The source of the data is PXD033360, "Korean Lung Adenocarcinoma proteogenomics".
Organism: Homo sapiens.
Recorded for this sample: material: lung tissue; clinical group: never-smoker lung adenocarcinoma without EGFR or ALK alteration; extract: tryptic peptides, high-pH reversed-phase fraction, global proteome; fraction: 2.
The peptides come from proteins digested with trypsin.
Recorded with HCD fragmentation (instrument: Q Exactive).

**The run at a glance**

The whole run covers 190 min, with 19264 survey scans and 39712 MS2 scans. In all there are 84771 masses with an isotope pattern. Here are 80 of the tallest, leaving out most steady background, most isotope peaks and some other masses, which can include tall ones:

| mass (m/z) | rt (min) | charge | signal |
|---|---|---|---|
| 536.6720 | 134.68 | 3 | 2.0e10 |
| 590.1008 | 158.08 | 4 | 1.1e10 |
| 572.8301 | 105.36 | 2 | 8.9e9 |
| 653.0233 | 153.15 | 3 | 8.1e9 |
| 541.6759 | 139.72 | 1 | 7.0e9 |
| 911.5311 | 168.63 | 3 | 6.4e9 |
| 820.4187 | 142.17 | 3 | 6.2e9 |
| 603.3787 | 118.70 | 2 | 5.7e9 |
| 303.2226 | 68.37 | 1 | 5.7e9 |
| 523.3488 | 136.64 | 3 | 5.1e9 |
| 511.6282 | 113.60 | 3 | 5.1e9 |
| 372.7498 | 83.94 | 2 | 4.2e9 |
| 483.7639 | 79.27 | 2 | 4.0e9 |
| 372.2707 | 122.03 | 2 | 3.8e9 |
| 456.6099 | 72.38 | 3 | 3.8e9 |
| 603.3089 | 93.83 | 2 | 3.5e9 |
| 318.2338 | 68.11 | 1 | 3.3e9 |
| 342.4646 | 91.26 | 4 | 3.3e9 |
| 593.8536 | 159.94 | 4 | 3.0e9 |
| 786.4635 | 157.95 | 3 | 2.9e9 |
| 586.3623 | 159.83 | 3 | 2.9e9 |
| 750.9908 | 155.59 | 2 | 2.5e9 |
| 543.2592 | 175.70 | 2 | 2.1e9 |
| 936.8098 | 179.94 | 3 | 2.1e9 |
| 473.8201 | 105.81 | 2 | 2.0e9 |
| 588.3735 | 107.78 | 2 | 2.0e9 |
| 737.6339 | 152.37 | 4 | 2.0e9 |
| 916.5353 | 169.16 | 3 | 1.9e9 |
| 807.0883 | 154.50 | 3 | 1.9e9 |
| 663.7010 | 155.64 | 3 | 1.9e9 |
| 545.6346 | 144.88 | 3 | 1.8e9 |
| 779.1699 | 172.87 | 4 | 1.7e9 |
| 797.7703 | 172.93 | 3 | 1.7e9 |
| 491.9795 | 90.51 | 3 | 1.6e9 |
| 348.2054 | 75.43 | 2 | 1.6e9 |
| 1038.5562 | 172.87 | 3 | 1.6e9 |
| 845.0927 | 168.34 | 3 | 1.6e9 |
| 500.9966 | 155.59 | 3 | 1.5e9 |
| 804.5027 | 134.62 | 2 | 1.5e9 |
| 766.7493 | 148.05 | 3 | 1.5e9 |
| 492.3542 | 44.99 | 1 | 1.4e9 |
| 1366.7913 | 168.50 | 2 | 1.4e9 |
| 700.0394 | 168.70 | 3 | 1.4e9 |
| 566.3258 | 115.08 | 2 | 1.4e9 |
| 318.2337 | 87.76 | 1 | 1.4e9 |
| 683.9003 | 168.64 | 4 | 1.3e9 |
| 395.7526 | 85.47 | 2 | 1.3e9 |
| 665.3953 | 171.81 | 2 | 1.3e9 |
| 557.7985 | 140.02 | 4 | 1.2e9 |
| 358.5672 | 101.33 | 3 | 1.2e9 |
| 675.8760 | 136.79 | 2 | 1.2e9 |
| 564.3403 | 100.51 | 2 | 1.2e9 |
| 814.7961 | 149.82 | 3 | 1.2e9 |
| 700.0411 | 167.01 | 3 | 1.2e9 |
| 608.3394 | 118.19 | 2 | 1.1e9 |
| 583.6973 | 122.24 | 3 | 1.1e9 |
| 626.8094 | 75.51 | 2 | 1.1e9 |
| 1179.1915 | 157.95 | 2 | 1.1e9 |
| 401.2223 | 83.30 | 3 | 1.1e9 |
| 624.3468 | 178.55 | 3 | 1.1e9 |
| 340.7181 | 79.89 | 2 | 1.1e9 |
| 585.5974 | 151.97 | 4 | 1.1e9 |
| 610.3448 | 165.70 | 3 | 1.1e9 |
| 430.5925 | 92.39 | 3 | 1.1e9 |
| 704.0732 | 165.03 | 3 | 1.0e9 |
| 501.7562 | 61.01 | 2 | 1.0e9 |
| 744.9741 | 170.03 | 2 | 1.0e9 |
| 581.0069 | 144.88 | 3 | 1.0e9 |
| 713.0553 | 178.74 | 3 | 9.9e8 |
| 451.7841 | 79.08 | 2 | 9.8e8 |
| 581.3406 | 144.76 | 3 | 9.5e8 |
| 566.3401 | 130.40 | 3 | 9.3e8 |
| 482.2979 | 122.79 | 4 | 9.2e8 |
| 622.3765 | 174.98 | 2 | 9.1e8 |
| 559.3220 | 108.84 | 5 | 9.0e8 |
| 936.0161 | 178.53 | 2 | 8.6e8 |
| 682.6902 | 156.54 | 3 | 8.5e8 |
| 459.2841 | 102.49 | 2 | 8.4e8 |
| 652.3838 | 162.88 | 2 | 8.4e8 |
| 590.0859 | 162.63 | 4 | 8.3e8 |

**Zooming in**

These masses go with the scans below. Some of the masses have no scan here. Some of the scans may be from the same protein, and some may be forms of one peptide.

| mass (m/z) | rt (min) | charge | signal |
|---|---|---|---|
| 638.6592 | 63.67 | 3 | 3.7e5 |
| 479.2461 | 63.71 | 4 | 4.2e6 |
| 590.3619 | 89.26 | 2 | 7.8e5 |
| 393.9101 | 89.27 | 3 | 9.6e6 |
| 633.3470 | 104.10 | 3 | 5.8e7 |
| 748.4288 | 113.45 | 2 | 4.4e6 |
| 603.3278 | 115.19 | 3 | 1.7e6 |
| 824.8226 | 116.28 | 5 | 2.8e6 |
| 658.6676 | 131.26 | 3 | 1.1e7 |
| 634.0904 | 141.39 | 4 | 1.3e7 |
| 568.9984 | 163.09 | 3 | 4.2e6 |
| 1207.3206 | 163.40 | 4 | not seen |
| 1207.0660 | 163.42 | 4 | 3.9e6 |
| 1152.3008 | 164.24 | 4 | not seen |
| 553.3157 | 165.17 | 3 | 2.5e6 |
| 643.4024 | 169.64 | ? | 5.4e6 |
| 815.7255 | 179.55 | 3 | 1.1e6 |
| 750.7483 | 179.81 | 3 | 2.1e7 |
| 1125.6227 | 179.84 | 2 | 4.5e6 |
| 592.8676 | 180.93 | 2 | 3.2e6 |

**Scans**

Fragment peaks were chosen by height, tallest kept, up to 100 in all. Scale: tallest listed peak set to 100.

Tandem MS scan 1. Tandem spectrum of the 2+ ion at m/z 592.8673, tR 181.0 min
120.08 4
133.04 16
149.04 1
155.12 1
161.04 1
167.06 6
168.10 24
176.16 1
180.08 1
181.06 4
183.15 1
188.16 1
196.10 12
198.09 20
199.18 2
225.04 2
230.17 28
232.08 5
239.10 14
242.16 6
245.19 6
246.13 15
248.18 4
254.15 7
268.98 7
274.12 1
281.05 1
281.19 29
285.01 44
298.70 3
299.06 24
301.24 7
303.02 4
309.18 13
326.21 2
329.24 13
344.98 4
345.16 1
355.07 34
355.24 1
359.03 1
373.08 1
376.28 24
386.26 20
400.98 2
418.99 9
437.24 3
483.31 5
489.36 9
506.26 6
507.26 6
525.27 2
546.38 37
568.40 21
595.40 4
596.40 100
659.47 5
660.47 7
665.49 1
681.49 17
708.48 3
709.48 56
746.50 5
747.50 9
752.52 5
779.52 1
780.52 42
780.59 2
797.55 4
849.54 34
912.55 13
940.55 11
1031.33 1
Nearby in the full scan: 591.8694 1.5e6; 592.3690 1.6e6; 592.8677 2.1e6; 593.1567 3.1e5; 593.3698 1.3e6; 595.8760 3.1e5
Top candidate: (tmt)-VGPLLAC(cam)II (95%)
Fragment annotation: 245.19 y2+ +II, 329.24 b1+ +(tmt)-V, 386.26 b2+ +G, 483.31 b3+ +P, 596.40 b4+ +L, 709.48 b5+ +L, 780.52 b6+ +A, 940.55 b7+ +C(cam), 301.24 a1+, 568.40 a4+, 681.49 a5+, 752.52 a6+, 912.55 a7+, 345.16 internal LAC(cam), 133.04 Imm-C(cam), 230.17 tag ion

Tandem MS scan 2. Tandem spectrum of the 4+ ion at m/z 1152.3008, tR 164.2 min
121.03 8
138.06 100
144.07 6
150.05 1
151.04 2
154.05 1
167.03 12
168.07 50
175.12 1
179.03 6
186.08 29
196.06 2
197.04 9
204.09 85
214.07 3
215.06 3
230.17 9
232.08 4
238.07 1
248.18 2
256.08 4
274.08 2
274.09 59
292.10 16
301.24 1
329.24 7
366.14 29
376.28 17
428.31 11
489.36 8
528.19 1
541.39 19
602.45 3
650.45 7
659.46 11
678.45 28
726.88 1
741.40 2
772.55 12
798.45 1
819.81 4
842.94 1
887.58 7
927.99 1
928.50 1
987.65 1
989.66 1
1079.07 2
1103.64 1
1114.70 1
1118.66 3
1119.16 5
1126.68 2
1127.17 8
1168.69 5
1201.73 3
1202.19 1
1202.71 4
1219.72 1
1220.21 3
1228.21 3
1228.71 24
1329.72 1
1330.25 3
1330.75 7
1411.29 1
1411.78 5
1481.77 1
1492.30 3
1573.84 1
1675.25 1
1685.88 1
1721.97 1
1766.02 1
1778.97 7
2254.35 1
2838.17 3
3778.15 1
Top candidate: (tmt)-VVLHPNYSQVDIGLIK(tmt) with an N-glycan of about 2353 Da, composition not settled (90%)
Fragment annotation: 376.28 y1+ +K(tmt), 489.36 y2+ +I, 602.45 y3+ +L, 659.46 y4+ +G, 772.55 y5+ +I, 887.58 y6+ +D, 1114.70 y8+ +QV, 1201.73 y9+ +S, 329.24 b1+ +(tmt)-V, 428.31 b2+ +V, 541.39 b3+ +L, 678.45 b4+ +H, 741.40 b11++, 301.24 a1+, 650.45 a4+, 138.06 ox HexNAc fragment, 144.07 ox HexNAc fragment, 168.07 ox HexNAc-2H2O, 186.08 ox HexNAc-H2O, 204.09 ox HexNAc, 366.14 ox HexHexNAc, 528.19 ox Hex2HexNAc, 1127.17 Y0++, 1228.71 Y1++, 1330.25 Y2++, 1411.29 Y3++, 1492.30 Y4++, 230.17 tag ion, 1330.75 Y2++ isotope

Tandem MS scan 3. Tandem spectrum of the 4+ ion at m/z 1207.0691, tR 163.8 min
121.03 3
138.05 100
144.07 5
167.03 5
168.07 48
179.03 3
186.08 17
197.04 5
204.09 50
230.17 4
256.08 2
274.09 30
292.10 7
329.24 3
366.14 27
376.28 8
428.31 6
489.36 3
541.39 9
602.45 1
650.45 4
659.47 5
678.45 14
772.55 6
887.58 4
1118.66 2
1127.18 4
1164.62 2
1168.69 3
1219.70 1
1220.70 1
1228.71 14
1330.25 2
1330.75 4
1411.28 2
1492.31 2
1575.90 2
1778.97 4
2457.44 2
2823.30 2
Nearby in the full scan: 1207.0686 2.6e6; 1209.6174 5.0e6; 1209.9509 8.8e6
Top candidate: (tmt)-VVLHPN(HexNAc5Hex6NeuAc2)YSQVDIGLIK(tmt) picked at isotope +2 (90%)
Fragment annotation: 376.28 y1+ +K(tmt), 489.36 y2+ +I, 602.45 y3+ +L, 659.47 y4+ +G, 772.55 y5+ +I, 887.58 y6+ +D, 1575.90 y12+, 329.24 b1+ +(tmt)-V, 428.31 b2+ +V, 541.39 b3+ +L, 678.45 b4+ +H, 650.45 a4+, 138.05 ox HexNAc fragment, 144.07 ox HexNAc fragment, 168.07 ox HexNAc-2H2O, 186.08 ox HexNAc-H2O, 204.09 ox HexNAc, 274.09 ox NeuAc-H2O, 292.10 ox NeuAc, 366.14 ox HexHexNAc, 1127.18 Y0++, 1228.71 Y1++, 1330.25 Y2++, 1411.28 Y3++, 1492.31 Y4++, 230.17 tag ion, 1330.75 Y2++ isotope

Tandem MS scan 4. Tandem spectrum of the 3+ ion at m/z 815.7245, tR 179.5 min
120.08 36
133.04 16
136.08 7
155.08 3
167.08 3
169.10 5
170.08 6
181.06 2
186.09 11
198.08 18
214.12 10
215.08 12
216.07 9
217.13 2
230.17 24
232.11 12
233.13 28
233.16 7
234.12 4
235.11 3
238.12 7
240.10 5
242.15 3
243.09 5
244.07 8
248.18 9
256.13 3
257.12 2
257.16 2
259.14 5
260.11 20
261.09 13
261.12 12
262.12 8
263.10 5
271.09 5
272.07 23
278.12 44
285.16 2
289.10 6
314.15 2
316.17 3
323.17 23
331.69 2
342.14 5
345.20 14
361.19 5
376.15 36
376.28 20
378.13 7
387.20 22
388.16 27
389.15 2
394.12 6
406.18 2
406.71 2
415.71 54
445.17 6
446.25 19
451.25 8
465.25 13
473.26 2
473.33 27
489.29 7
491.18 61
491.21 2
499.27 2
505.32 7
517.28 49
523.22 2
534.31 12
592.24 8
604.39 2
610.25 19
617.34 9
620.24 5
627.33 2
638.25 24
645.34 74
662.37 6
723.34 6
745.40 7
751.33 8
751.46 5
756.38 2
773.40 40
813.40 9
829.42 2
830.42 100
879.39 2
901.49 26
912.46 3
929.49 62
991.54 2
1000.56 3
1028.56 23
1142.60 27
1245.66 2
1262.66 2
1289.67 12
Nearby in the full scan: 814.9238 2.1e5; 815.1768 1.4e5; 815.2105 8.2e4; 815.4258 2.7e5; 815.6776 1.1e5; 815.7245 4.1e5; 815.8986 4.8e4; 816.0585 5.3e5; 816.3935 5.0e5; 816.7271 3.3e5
Top candidate: (tmt)-DTAQQGVVNFPYDDFIQC(cam)V (99%)
Fragment annotation: 278.12 y2+ +C(cam)V, 406.18 y3+ +Q, 345.20 b1+ +(tmt)-D, 446.25 b2+ +T, 517.28 b3+ +A, 645.34 b4+ +Q, 773.40 b5+ +Q, 830.42 b6+ +G, 929.49 b7+ +V, 1028.56 b8+ +V, 1142.60 b9+ +N, 1289.67 b10+ +F, 260.11 y2-H2O+, 388.16 y3-H2O+, 389.15 y3-NH3+, 499.27 b3-H2O+, 627.33 b4-H2O+, 813.40 b6-NH3+, 912.46 b7-NH3+, 489.29 a3+, 617.34 a4+, 745.40 a5+, 901.49 a7+, 1000.56 a8+, 285.16 internal QGV, 314.15 internal QQG, 361.19 internal VNF, 376.15 internal PYD, 378.13 internal DDF, 394.12 internal YDD, 491.18 internal PYDD, 523.22 internal FPYD, 638.25 internal PYDDF, 751.33 internal PYDDFI, 120.08 Imm-F, 133.04 Imm-C(cam), 136.08 Imm-Y, 230.17 tag ion

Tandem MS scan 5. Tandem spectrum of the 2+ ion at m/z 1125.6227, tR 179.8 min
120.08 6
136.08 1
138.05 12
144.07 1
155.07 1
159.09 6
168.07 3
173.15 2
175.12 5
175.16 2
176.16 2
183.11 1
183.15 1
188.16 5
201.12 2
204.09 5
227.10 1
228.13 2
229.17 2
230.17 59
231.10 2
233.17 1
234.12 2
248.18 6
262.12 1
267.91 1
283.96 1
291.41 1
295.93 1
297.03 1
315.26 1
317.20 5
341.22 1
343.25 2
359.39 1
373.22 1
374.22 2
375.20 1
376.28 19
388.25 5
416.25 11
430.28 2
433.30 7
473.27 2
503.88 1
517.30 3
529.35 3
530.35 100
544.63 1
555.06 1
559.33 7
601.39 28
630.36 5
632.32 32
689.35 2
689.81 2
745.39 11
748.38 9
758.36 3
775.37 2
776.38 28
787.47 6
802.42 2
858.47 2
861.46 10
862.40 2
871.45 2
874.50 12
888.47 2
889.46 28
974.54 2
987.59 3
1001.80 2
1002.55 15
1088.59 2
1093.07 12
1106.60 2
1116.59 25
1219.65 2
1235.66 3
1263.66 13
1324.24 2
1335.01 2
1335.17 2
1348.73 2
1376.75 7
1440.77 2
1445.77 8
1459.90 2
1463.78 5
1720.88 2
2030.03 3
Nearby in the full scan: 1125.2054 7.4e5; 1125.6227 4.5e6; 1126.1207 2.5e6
Top candidate: (tmt)-WTDGSIINFISWAPGK(tmt) (99%)
Fragment annotation: 376.28 y1+ +K(tmt), 433.30 y2+ +G, 530.35 y3+ +P, 601.39 y4+ +A, 787.47 y5+ +W, 874.50 y6+ +S, 987.59 y7+ +I, 416.25 b1+ +(tmt)-W, 517.30 b2+ +T, 632.32 b3+ +D, 689.35 b4+ +G, 776.38 b5+ +S, 889.46 b6+ +I, 1002.55 b7+ +I, 1116.59 b8+ +N, 1263.66 b9+ +F, 1376.75 b10+ +I, 1463.78 b11+ +S, 1720.88 b13+ +WA, 858.47 y14-H2O++, 758.36 b5-H2O+, 871.45 b6-H2O+, 1445.77 b11-H2O+, 388.25 a1+, 748.38 a5+, 861.46 a6+, 1088.59 a8+, 1235.66 a9+, 183.11 internal SI-H2O, 201.12 internal SI, 228.13 internal IN, 234.12 internal NF-CO, 262.12 internal NF, 341.22 internal IIN, 375.20 internal INF, 120.08 Imm-F, 159.09 Imm-W, 230.17 tag ion

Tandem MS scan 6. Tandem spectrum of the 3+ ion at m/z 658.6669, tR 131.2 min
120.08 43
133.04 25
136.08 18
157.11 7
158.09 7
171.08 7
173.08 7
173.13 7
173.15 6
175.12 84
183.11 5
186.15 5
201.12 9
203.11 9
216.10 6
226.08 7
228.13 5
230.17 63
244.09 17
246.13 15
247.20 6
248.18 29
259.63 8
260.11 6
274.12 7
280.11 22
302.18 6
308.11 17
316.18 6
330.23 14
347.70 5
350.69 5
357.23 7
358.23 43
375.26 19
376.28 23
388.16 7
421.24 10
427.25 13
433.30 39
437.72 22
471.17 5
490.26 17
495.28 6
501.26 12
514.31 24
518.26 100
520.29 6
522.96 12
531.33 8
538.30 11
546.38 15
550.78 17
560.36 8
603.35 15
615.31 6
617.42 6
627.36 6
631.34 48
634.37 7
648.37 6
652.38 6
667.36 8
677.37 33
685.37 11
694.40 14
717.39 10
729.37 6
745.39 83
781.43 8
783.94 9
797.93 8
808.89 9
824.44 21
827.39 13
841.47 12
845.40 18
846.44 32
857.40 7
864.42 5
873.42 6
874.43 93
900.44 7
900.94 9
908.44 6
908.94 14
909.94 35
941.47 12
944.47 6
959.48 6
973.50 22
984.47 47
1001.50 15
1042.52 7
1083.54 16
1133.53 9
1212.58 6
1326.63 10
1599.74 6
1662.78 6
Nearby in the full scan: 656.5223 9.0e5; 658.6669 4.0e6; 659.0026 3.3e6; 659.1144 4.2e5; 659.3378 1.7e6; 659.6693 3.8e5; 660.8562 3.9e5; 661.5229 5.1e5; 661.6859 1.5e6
Top candidate: (tmt)-QC(cam)LNEVC(cam)FYSLRR (99%)
Fragment annotation: 175.12 y1+ +R, 531.33 y4+ +SLR, 694.40 y5+ +Y, 347.70 y5++, 841.47 y6+ +F, 421.24 y6++, 1001.50 y7+ +C(cam), 501.26 y7++, 550.78 y8++ +V, 615.31 y9++ +E, 808.89 y12++ +C(cam)LN, 358.23 b1+ +(tmt)-Q, 518.26 b2+ +C(cam), 631.34 b3+ +L, 745.39 b4+ +N, 874.43 b5+ +E, 973.50 b6+ +V, 1133.53 b7+ +C(cam), 900.44 b12++, 157.11 y1-H2O+, 158.09 y1-NH3+, 514.31 y4-NH3+, 677.37 y5-NH3+, 824.44 y6-NH3+, 984.47 y7-NH3+, 1083.54 y8-NH3+, 1212.58 y9-NH3+, 1326.63 y10-NH3+, 1599.74 y12-NH3+, 857.40 b5-NH3+, 330.23 a1+, 490.26 a2+, 603.35 a3+, 717.39 a4+, 846.44 a5+, 173.13 internal SL-CO, 183.11 internal SL-H2O, 201.12 internal SL, 216.10 internal NE-CO, 226.08 internal NE-H2O, 228.13 internal LN, 244.09 internal NE, 246.13 internal C(cam)L-CO, 260.11 internal VC(cam), 274.12 internal C(cam)L, 280.11 internal C(cam)F-CO, 308.11 internal C(cam)F, 357.23 internal SLR, 388.16 internal C(cam)LN, 471.17 internal C(cam)FY, 520.29 internal YSLR, 120.08 Imm-F, 133.04 Imm-C(cam), 136.08 Imm-Y, 230.17 tag ion, 900.94 b12++ isotope

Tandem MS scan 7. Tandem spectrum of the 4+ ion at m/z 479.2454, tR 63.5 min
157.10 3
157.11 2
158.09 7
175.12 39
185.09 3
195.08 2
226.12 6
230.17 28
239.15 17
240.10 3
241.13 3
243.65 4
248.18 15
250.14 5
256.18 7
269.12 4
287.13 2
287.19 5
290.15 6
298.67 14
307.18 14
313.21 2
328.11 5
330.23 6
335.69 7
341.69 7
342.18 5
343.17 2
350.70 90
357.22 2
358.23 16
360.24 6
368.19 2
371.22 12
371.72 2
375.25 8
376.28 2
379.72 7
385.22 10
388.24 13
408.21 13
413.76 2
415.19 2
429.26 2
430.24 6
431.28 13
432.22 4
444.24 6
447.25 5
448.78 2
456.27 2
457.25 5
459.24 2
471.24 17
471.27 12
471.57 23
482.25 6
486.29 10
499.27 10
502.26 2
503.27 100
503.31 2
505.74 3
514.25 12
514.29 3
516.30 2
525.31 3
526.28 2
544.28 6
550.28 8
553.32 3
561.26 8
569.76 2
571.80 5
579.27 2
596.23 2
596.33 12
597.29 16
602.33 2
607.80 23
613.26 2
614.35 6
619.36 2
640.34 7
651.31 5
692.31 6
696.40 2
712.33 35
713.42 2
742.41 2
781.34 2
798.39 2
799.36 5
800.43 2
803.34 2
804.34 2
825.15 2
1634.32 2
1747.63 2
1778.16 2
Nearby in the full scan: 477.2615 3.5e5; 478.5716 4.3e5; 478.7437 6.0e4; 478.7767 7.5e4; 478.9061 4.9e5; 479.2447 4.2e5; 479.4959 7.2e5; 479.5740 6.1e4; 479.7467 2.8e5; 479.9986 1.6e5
Top candidate: (tmt)-GTDVREPDDSPQGRR (99%)
Fragment annotation: 175.12 y1+ +R, 516.30 y4+ +QGR, 307.18 y5++ +P, 350.70 y6++ +S, 408.21 y7++ +D, 514.25 y9++ +PD, 343.17 y9+++, 471.24 y12+++ +VRE, 287.19 b1+ +(tmt)-G, 388.24 b2+ +T, 503.27 b3+ +D, 602.33 b4+ +V, 379.72 b5++ +R, 444.24 b6++ +E, 550.28 b8++ +PD, 607.80 b9++ +D, 651.31 b10++ +S, 157.11 y1-H2O+, 158.09 y1-NH3+, 313.21 y2-H2O+, 371.22 y3-NH3+, 499.27 y4-NH3+, 250.14 y4-NH3++, 596.33 y5-NH3+, 298.67 y5-NH3++, 341.69 y6-H2O++, 342.18 y6-NH3++, 798.39 y7-NH3+, 505.74 y9-NH3++, 569.76 y10-H2O++, 360.24 a2+, 157.10 internal SP-CO, 185.09 internal SP, 226.12 internal PQ, 256.18 internal VR, 328.11 internal PDD, 385.22 internal VRE, 230.17 tag ion, 471.57 y12+++ isotope

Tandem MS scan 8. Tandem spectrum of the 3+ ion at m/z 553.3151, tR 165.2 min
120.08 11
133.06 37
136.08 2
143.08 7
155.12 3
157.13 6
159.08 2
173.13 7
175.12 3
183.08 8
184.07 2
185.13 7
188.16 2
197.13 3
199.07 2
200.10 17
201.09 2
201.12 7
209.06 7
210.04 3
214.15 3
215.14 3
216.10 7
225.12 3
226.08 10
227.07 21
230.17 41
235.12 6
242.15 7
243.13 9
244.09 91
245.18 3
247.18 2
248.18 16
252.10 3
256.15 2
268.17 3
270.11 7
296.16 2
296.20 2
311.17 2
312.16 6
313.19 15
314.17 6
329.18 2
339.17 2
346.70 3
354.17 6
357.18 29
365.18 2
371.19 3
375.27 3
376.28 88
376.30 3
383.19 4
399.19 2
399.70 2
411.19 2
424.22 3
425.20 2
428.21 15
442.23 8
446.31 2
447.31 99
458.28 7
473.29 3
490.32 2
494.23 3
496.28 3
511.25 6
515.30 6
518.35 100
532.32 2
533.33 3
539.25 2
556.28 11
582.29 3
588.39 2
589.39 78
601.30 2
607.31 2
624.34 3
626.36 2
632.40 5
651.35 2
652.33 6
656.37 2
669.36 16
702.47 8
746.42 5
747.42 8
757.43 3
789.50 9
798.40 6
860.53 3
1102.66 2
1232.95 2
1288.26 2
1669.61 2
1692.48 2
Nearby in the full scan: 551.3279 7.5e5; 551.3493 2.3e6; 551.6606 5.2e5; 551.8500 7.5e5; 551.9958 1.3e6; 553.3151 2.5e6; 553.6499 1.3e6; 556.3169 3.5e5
Top candidate: DQIAQLEASLAAAK(tmt) (99%)
Fragment annotation: 376.28 y1+ +K(tmt), 447.31 y2+ +A, 518.35 y3+ +A, 589.39 y4+ +A, 702.47 y5+ +L, 789.50 y6+ +S, 1102.66 y9+ +LEA, 244.09 b2+ +DQ, 357.18 b3+ +I, 428.21 b4+ +A, 556.28 b5+ +Q, 669.36 b6+ +L, 798.40 b7+ +E, 226.08 b2-H2O+, 227.07 b2-NH3+, 339.17 b3-H2O+, 411.19 b4-NH3+, 539.25 b5-NH3+, 651.35 b6-H2O+, 652.33 b6-NH3+, 216.10 a2+, 329.18 a3+, 143.08 internal AA, 157.13 internal IA-CO, 159.08 internal AS, 173.13 internal SL-CO, 183.08 internal EA-H2O, 185.13 internal IA, 200.10 internal AQ, 201.09 internal EA, 201.12 internal SL, 214.15 internal QI-CO, 215.14 internal LE-CO, 225.12 internal LE-H2O, 242.15 internal QI, 243.13 internal LE, 296.16 internal LEA-H2O, 313.19 internal QIA, 314.17 internal LEA, 371.19 internal QLE, 442.23 internal AQLE, 230.17 tag ion

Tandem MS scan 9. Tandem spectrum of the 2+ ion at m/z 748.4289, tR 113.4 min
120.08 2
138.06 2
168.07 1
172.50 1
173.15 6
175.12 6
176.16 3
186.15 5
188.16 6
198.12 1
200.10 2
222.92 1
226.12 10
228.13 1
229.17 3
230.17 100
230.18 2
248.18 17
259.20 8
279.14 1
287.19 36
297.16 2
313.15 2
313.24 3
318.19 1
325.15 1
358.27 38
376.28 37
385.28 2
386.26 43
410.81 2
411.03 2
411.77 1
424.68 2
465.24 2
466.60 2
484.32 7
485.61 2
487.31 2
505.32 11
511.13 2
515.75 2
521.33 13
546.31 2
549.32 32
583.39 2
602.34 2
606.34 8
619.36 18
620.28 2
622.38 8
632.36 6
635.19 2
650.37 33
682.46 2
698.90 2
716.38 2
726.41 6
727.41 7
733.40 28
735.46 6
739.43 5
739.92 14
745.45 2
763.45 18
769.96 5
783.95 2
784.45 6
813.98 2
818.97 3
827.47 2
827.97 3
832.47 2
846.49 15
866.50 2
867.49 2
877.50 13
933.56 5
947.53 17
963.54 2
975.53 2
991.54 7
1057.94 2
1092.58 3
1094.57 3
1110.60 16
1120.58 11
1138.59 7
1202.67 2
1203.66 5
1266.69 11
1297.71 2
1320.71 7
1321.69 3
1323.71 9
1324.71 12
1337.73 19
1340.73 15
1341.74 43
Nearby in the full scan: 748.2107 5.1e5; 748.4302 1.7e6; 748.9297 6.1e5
Top candidate: (tmt)-GVYTLNNEK(tmt) (99%)
Fragment annotation: 376.28 y1+ +K(tmt), 505.32 y2+ +E, 619.36 y3+ +N, 733.40 y4+ +N, 846.49 y5+ +L, 947.53 y6+ +T, 1110.60 y7+ +Y, 287.19 b1+ +(tmt)-G, 386.26 b2+ +V, 549.32 b3+ +Y, 650.37 b4+ +T, 763.45 b5+ +L, 877.50 b6+ +N, 991.54 b7+ +N, 1120.58 b8+ +E, 487.31 y2-H2O+, 602.34 y3-NH3+, 716.38 y4-NH3+, 1092.58 y7-H2O+, 632.36 b4-H2O+, 745.45 b5-H2O+, 259.20 a1+, 358.27 a2+, 521.33 a3+, 622.38 a4+, 735.46 a5+, 963.54 a7+, 739.43 prec-H2O++, 739.92 prec-NH3++, 228.13 internal LN, 230.17 tag ion

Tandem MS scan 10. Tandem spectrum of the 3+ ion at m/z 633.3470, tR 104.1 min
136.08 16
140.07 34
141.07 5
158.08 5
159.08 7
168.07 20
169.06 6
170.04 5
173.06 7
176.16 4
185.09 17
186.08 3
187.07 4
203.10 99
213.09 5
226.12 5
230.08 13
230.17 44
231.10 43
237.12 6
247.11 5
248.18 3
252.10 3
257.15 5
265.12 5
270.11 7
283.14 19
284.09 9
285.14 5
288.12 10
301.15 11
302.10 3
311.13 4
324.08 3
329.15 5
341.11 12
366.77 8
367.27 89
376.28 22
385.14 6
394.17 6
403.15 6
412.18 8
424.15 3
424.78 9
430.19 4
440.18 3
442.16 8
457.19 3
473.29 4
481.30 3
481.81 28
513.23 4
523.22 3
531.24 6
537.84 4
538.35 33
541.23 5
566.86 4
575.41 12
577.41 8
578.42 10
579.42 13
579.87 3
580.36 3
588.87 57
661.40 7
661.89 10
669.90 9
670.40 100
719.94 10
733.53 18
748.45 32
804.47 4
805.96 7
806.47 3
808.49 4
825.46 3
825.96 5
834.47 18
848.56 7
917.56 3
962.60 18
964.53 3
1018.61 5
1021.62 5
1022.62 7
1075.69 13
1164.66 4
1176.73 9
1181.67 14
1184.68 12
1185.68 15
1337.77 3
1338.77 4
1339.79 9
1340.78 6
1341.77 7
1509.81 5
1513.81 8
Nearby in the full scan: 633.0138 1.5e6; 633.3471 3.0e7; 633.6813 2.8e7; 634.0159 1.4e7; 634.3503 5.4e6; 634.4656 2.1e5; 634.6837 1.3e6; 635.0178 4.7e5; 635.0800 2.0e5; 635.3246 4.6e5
Top candidate: TEGDGVYTLNDK(tmt)K(tmt) (99%)
Fragment annotation: 376.28 y1+ +K(tmt), 733.53 y2+ +K(tmt), 367.27 y2++, 848.56 y3+ +D, 424.78 y3++, 962.60 y4+ +N, 481.81 y4++, 1075.69 y5+ +L, 538.35 y5++, 1176.73 y6+ +T, 588.87 y6++, 1339.79 y7+ +Y, 670.40 y7++, 719.94 y8++ +V, 748.45 y9++ +G, 805.96 y10++ +D, 834.47 y11++ +G, 231.10 b2+ +TE, 288.12 b3+ +G, 403.15 b4+ +D, 473.29 y4-NH3++, 579.87 y6-H2O++, 580.36 y6-NH3++, 661.40 y7-H2O++, 661.89 y7-NH3++, 825.46 y11-H2O++, 825.96 y11-NH3++, 213.09 b2-H2O+, 270.11 b3-H2O+, 385.14 b4-H2O+, 442.16 b5-H2O+, 541.23 b6-H2O+, 203.10 a2+, 159.08 internal EG-CO, 169.06 internal EG-H2O, 173.06 internal GD, 187.07 internal EG, 230.08 internal ND, 237.12 internal YT-CO, 247.11 internal YT-H2O, 265.12 internal YT, 284.09 internal EGD-H2O, 302.10 internal EGD, 329.15 internal GDGV, 136.08 Imm-Y, 230.17 tag ion

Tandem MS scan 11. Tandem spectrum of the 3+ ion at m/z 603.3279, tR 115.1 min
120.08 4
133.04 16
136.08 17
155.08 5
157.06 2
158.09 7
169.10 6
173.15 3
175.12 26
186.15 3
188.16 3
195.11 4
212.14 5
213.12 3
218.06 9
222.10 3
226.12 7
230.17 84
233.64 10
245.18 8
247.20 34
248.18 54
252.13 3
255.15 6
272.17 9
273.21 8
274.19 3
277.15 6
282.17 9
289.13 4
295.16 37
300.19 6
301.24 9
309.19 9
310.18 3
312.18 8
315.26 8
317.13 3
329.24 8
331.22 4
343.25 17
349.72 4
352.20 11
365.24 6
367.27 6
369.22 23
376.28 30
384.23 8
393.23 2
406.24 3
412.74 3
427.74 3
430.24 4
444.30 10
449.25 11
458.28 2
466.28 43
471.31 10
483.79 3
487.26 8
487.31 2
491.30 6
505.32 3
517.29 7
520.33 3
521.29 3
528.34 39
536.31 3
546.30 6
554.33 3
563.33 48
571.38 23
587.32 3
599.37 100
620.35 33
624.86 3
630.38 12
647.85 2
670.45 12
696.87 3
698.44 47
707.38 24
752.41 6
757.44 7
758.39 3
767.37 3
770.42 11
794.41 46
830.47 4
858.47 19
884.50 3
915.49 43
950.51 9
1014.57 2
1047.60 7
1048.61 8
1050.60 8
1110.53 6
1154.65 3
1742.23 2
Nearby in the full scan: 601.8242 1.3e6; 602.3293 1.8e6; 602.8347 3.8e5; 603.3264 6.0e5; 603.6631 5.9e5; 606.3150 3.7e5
Top candidate: (tmt)-LQGAVC(cam)GVSSGPPPPR (99%)
Fragment annotation: 175.12 y1+ +R, 272.17 y2+ +P, 369.22 y3+ +P, 466.28 y4+ +P, 233.64 y4++, 563.33 y5+ +P, 282.17 y5++, 620.35 y6+ +G, 707.38 y7+ +S, 794.41 y8+ +S, 950.51 y10+ +GV, 1110.53 y11+ +C(cam), 343.25 b1+ +(tmt)-L, 471.31 b2+ +Q, 528.34 b3+ +G, 599.37 b4+ +A, 698.44 b5+ +V, 858.47 b6+ +C(cam), 915.49 b7+ +G, 158.09 y1-NH3+, 255.15 y2-NH3+, 352.20 y3-NH3+, 449.25 y4-NH3+, 546.30 y5-NH3+, 315.26 a1+, 571.38 a4+, 670.45 a5+, 155.08 internal GP, 195.11 internal PP, 218.06 internal C(cam)G, 252.13 internal GPP, 317.13 internal VC(cam)G, 133.04 Imm-C(cam), 230.17 tag ion

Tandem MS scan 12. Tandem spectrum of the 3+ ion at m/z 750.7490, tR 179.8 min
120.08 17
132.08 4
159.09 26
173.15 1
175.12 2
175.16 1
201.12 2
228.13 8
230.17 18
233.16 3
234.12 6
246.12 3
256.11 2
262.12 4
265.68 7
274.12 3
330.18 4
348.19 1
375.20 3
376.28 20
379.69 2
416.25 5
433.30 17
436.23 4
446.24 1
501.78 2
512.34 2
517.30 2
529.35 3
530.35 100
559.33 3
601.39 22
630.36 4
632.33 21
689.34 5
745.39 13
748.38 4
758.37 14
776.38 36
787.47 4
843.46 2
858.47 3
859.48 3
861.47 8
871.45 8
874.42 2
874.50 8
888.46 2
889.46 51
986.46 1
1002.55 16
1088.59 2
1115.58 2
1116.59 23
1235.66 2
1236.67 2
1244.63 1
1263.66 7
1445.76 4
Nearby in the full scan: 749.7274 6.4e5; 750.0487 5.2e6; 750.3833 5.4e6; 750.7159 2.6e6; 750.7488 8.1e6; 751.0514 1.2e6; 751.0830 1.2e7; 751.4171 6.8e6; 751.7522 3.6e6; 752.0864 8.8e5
Same neutral mass as scan 5, at another charge and at about the same time. Shared peaks include scan 5's b8+, b9+, y1+, y2+, y3+, y4+, y5+ and y6+.
Top candidate: (tmt)-WTDGSIINFISWAPGK(tmt) (99%)
Fragment annotation: 376.28 y1+ +K(tmt), 433.30 y2+ +G, 530.35 y3+ +P, 265.68 y3++, 601.39 y4+ +A, 787.47 y5+ +W, 874.50 y6+ +S, 416.25 b1+ +(tmt)-W, 517.30 b2+ +T, 632.33 b3+ +D, 689.34 b4+ +G, 776.38 b5+ +S, 889.46 b6+ +I, 1002.55 b7+ +I, 1116.59 b8+ +N, 1263.66 b9+ +F, 512.34 y3-H2O+, 858.47 y14-H2O++, 758.37 b5-H2O+, 871.45 b6-H2O+, 1445.76 b11-H2O+, 748.38 a5+, 861.47 a6+, 1088.59 a8+, 1235.66 a9+, 201.12 internal SI, 228.13 internal IN, 234.12 internal NF-CO, 246.12 internal SW-CO, 256.11 internal SW-H2O, 262.12 internal NF, 274.12 internal SW, 330.18 internal FIS-H2O, 348.19 internal FIS, 375.20 internal INF, 120.08 Imm-F, 159.09 Imm-W, 230.17 tag ion, 1236.67 a9+ isotope

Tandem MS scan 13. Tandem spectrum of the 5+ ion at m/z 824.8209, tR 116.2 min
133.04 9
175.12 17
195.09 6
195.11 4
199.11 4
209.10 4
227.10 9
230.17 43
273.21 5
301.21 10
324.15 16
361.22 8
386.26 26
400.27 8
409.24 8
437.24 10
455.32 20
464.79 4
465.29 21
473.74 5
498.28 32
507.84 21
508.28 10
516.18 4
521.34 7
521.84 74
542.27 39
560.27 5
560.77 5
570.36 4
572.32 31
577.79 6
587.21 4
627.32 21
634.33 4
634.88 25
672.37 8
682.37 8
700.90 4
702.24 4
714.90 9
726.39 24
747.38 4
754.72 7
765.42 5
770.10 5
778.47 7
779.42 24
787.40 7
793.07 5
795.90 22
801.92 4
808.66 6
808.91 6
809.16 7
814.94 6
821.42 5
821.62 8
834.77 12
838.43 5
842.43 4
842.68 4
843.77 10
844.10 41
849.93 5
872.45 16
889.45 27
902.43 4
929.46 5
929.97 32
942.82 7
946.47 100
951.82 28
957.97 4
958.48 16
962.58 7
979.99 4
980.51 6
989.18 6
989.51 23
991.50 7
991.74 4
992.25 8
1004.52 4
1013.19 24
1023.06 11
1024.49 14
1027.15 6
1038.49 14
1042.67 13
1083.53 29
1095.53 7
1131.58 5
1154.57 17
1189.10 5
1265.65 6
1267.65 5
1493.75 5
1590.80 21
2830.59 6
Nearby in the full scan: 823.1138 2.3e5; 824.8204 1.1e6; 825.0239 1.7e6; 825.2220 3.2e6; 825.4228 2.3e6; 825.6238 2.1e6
Top candidate: (tmt)-AVGDK(tmt)LPEC(cam)EADDGC(cam)PK(tmt)PPEIAHGYVEHSVR (99%)
Fragment annotation: 175.12 y1+ +R, 361.22 y3+ +SV, 498.28 y4+ +H, 627.32 y5+ +E, 726.39 y6+ +V, 889.45 y7+ +Y, 946.47 y8+ +G, 473.74 y8++, 1083.53 y9+ +H, 542.27 y9++, 1154.57 y10+ +A, 577.79 y10++, 1267.65 y11+ +I, 634.33 y11++, 1493.75 y13+ +PE, 747.38 y13++, 1590.80 y14+ +P, 795.90 y14++, 1023.06 y16++ +PK(tmt), 682.37 y16+++, 1131.58 y18++ +GC(cam), 754.72 y18+++, 1189.10 y19++ +D, 793.07 y19+++, 301.21 b1+ +(tmt)-A, 400.27 b2+ +V, 572.32 b4+ +GD, 465.29 b5++ +K(tmt), 1042.67 b6+ +L, 521.84 b6++, 570.36 b7++ +P, 634.88 b8++ +E, 714.90 b9++ +C(cam), 779.42 b10++ +E, 814.94 b11++ +A, 872.45 b12++ +D, 929.97 b13++ +D, 958.48 b14++ +G, 1038.49 b15++ +C(cam), 1265.65 b17++ +PK(tmt), 844.10 b17+++, 951.82 b20+++ +PPE, 989.51 b21+++ +I, 1013.19 b22+++ +A, 787.40 y14-NH3++, 273.21 a1+, 821.42 prec-NH3^5, 195.09 internal HG, 195.11 internal PP, 199.11 internal PE-CO, 209.10 internal AH, 227.10 internal PE, 324.15 internal PPE, 437.24 internal PPEI, 455.32 internal PK(tmt), 508.28 internal PPEIA, 516.18 internal PEC(cam)E, 587.21 internal PEC(cam)EA, 672.37 internal GC(cam)PK(tmt), 702.24 internal PEC(cam)EAD, 778.47 internal PK(tmt)PPE, 133.04 Imm-C(cam), 230.17 tag ion, 821.62 prec-NH3^5 isotope

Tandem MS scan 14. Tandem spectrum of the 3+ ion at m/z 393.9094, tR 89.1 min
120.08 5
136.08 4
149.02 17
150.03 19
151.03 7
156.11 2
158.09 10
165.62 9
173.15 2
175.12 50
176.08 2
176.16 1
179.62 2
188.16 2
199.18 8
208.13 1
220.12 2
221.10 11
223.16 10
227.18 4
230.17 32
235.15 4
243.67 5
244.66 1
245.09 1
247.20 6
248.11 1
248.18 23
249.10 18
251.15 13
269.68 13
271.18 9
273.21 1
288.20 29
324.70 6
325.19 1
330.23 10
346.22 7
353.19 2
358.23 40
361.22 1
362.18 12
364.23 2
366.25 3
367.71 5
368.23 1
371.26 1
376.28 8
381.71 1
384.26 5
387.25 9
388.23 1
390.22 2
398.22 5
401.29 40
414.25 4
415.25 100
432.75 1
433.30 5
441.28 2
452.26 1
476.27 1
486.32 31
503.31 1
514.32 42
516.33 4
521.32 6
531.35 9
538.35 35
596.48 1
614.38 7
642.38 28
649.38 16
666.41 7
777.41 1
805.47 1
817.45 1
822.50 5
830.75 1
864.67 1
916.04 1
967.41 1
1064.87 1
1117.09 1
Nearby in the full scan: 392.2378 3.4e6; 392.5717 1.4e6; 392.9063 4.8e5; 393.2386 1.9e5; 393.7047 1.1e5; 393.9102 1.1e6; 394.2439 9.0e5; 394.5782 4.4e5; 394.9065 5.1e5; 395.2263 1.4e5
Top candidate: (tmt)-QGVQHLLR (99%)
Fragment annotation: 175.12 y1+ +R, 288.20 y2+ +L, 401.29 y3+ +L, 538.35 y4+ +H, 269.68 y4++, 666.41 y5+ +Q, 822.50 y7+ +GV, 358.23 b1+ +(tmt)-Q, 415.25 b2+ +G, 514.32 b3+ +V, 642.38 b4+ +Q, 390.22 b5++ +H, 158.09 y1-NH3+, 271.18 y2-NH3+, 384.26 y3-NH3+, 521.32 y4-NH3+, 649.38 y5-NH3+, 325.19 y5-NH3++, 805.47 y7-NH3+, 398.22 b2-NH3+, 381.71 b5-NH3++, 330.23 a1+, 387.25 a2+, 486.32 a3+, 614.38 a4+, 388.23 prec-NH3+++, 199.18 internal LL-CO, 223.16 internal HL-CO, 227.18 internal LL, 251.15 internal HL, 364.23 internal HLL, 230.17 tag ion

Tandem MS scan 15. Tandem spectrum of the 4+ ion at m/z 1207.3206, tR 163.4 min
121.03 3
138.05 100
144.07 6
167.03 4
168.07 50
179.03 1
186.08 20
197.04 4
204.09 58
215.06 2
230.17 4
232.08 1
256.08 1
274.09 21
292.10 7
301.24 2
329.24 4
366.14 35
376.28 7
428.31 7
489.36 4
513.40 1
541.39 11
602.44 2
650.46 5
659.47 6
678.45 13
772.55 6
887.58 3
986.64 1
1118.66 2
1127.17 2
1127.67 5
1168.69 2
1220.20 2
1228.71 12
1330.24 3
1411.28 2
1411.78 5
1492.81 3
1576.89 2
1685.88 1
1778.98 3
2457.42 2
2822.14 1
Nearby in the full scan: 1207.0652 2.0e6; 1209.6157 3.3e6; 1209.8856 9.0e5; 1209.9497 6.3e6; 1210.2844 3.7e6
Top candidate: (tmt)-VVLHPNYSQVDIGLIK(tmt) with an N-glycan of about 2571 Da, composition not settled, taking the precursor as the M+2 isotope peak (90%)
Fragment annotation: 376.28 y1+ +K(tmt), 489.36 y2+ +I, 602.44 y3+ +L, 659.47 y4+ +G, 772.55 y5+ +I, 887.58 y6+ +D, 986.64 y7+ +V, 329.24 b1+ +(tmt)-V, 428.31 b2+ +V, 541.39 b3+ +L, 678.45 b4+ +H, 301.24 a1+, 513.40 a3+, 650.46 a4+, 138.05 ox HexNAc fragment, 144.07 ox HexNAc fragment, 168.07 ox HexNAc-2H2O, 186.08 ox HexNAc-H2O, 204.09 ox HexNAc, 274.09 ox NeuAc-H2O, 292.10 ox NeuAc, 366.14 ox HexHexNAc, 1127.17 Y0++, 1228.71 Y1++, 1330.24 Y2++, 1411.28 Y3++, 230.17 tag ion, 1127.67 Y0++ isotope, 1411.78 Y3++ isotope

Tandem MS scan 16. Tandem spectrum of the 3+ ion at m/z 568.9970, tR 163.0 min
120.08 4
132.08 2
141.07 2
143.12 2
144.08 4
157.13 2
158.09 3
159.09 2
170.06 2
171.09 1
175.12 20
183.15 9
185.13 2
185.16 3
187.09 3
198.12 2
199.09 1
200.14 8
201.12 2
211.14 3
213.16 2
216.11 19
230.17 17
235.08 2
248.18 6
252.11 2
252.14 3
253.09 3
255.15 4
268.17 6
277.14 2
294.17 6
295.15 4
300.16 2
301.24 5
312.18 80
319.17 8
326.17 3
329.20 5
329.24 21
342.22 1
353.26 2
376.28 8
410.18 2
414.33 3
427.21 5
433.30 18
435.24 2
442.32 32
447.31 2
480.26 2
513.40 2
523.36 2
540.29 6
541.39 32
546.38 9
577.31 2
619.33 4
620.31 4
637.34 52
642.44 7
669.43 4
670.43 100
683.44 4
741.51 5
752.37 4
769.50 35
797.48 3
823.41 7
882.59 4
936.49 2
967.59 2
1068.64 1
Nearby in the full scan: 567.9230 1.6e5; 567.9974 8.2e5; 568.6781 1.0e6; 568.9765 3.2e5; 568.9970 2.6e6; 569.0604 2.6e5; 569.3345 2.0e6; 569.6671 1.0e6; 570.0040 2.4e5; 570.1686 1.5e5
Top candidate: (tmt)-VLVEVLADPLDHR (99%)
Fragment annotation: 175.12 y1+ +R, 312.18 y2+ +H, 427.21 y3+ +D, 540.29 y4+ +L, 637.34 y5+ +P, 319.17 y5++, 752.37 y6+ +D, 823.41 y7+ +A, 936.49 y8+ +L, 329.24 b1+ +(tmt)-V, 442.32 b2+ +L, 541.39 b3+ +V, 670.43 b4+ +E, 769.50 b5+ +V, 882.59 b6+ +L, 1068.64 b8+ +AD, 158.09 y1-NH3+, 294.17 y2-H2O+, 295.15 y2-NH3+, 410.18 y3-NH3+, 619.33 y5-H2O+, 620.31 y5-NH3+, 301.24 a1+, 414.33 a2+, 513.40 a3+, 642.44 a4+, 741.51 a5+, 157.13 internal LA-CO, 183.15 internal PL-CO, 185.13 internal LA, 185.16 internal LV-CO, 211.14 internal PL, 213.16 internal LV, 253.09 internal DH, 300.16 internal LAD, 326.17 internal DPL, 230.17 tag ion

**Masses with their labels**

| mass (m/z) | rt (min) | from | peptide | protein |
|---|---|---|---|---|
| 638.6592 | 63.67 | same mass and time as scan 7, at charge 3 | (tmt)-GTDVREPDDSPQGRR | MRC2 |
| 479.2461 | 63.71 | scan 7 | (tmt)-GTDVREPDDSPQGRR | MRC2 |
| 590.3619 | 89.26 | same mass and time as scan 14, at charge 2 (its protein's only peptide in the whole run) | (tmt)-QGVQHLLR | MYO1F (rests on one peptide) |
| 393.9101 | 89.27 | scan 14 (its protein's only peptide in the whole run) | (tmt)-QGVQHLLR | MYO1F (rests on one peptide) |
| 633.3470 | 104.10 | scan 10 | TEGDGVYTLNDK(tmt)K(tmt) | HP (or a close relative) |
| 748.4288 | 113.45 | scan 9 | (tmt)-GVYTLNNEK(tmt) | HP |
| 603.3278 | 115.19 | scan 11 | (tmt)-LQGAVC(cam)GVSSGPPPPR | MRC2 |
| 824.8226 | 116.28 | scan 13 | (tmt)-AVGDK(tmt)LPEC(cam)EADDGC(cam)PK(tmt)PPEIAHGYVEHSVR | HP |
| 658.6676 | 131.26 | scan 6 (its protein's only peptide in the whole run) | (tmt)-QC(cam)LNEVC(cam)FYSLRR | MFAP2 (rests on one peptide) |
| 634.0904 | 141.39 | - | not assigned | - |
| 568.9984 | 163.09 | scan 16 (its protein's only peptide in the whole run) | (tmt)-VLVEVLADPLDHR | TREM2 (rests on one peptide) |
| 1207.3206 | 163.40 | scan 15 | (tmt)-VVLHPNYSQVDIGLIK(tmt) with an N-glycan of about 2571 Da, composition not settled, taking the precursor as the M+2 isotope peak | HP |
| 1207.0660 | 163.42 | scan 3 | (tmt)-VVLHPN(HexNAc5Hex6NeuAc2)YSQVDIGLIK(tmt) picked at isotope +2 | HP |
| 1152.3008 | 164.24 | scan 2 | (tmt)-VVLHPNYSQVDIGLIK(tmt), glycosylated (about 2353 Da of glycan, composition uncertain) | HP |
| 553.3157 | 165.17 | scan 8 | DQIAQLEASLAAAK(tmt) | LMNB1 |
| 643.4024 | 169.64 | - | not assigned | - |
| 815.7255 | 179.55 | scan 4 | (tmt)-DTAQQGVVNFPYDDFIQC(cam)V | SRI |
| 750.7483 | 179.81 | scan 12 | (tmt)-WTDGSIINFISWAPGK(tmt) | MRC2 |
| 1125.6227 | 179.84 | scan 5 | (tmt)-WTDGSIINFISWAPGK(tmt) | MRC2 |
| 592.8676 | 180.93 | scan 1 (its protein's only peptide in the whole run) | (tmt)-VGPLLAC(cam)II | MPO (or a close relative) (rests on one peptide) |

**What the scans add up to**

- Scans 2, 3, 9, 10, 13 and 15: 4 peptides of Haptoglobin (HP, P00738). These scans cover residues 60-72, 78-108, 123-131 and 236-251 of its 406 residues. 1 of the peptides could also come from a close relative.
- Scans 5, 7, 11 and 12: 3 peptides of C-type mannose receptor 2 (MRC2, Q9UBG0). These scans cover residues 813-827, 902-917 and 1238-1253 of its 1479 residues.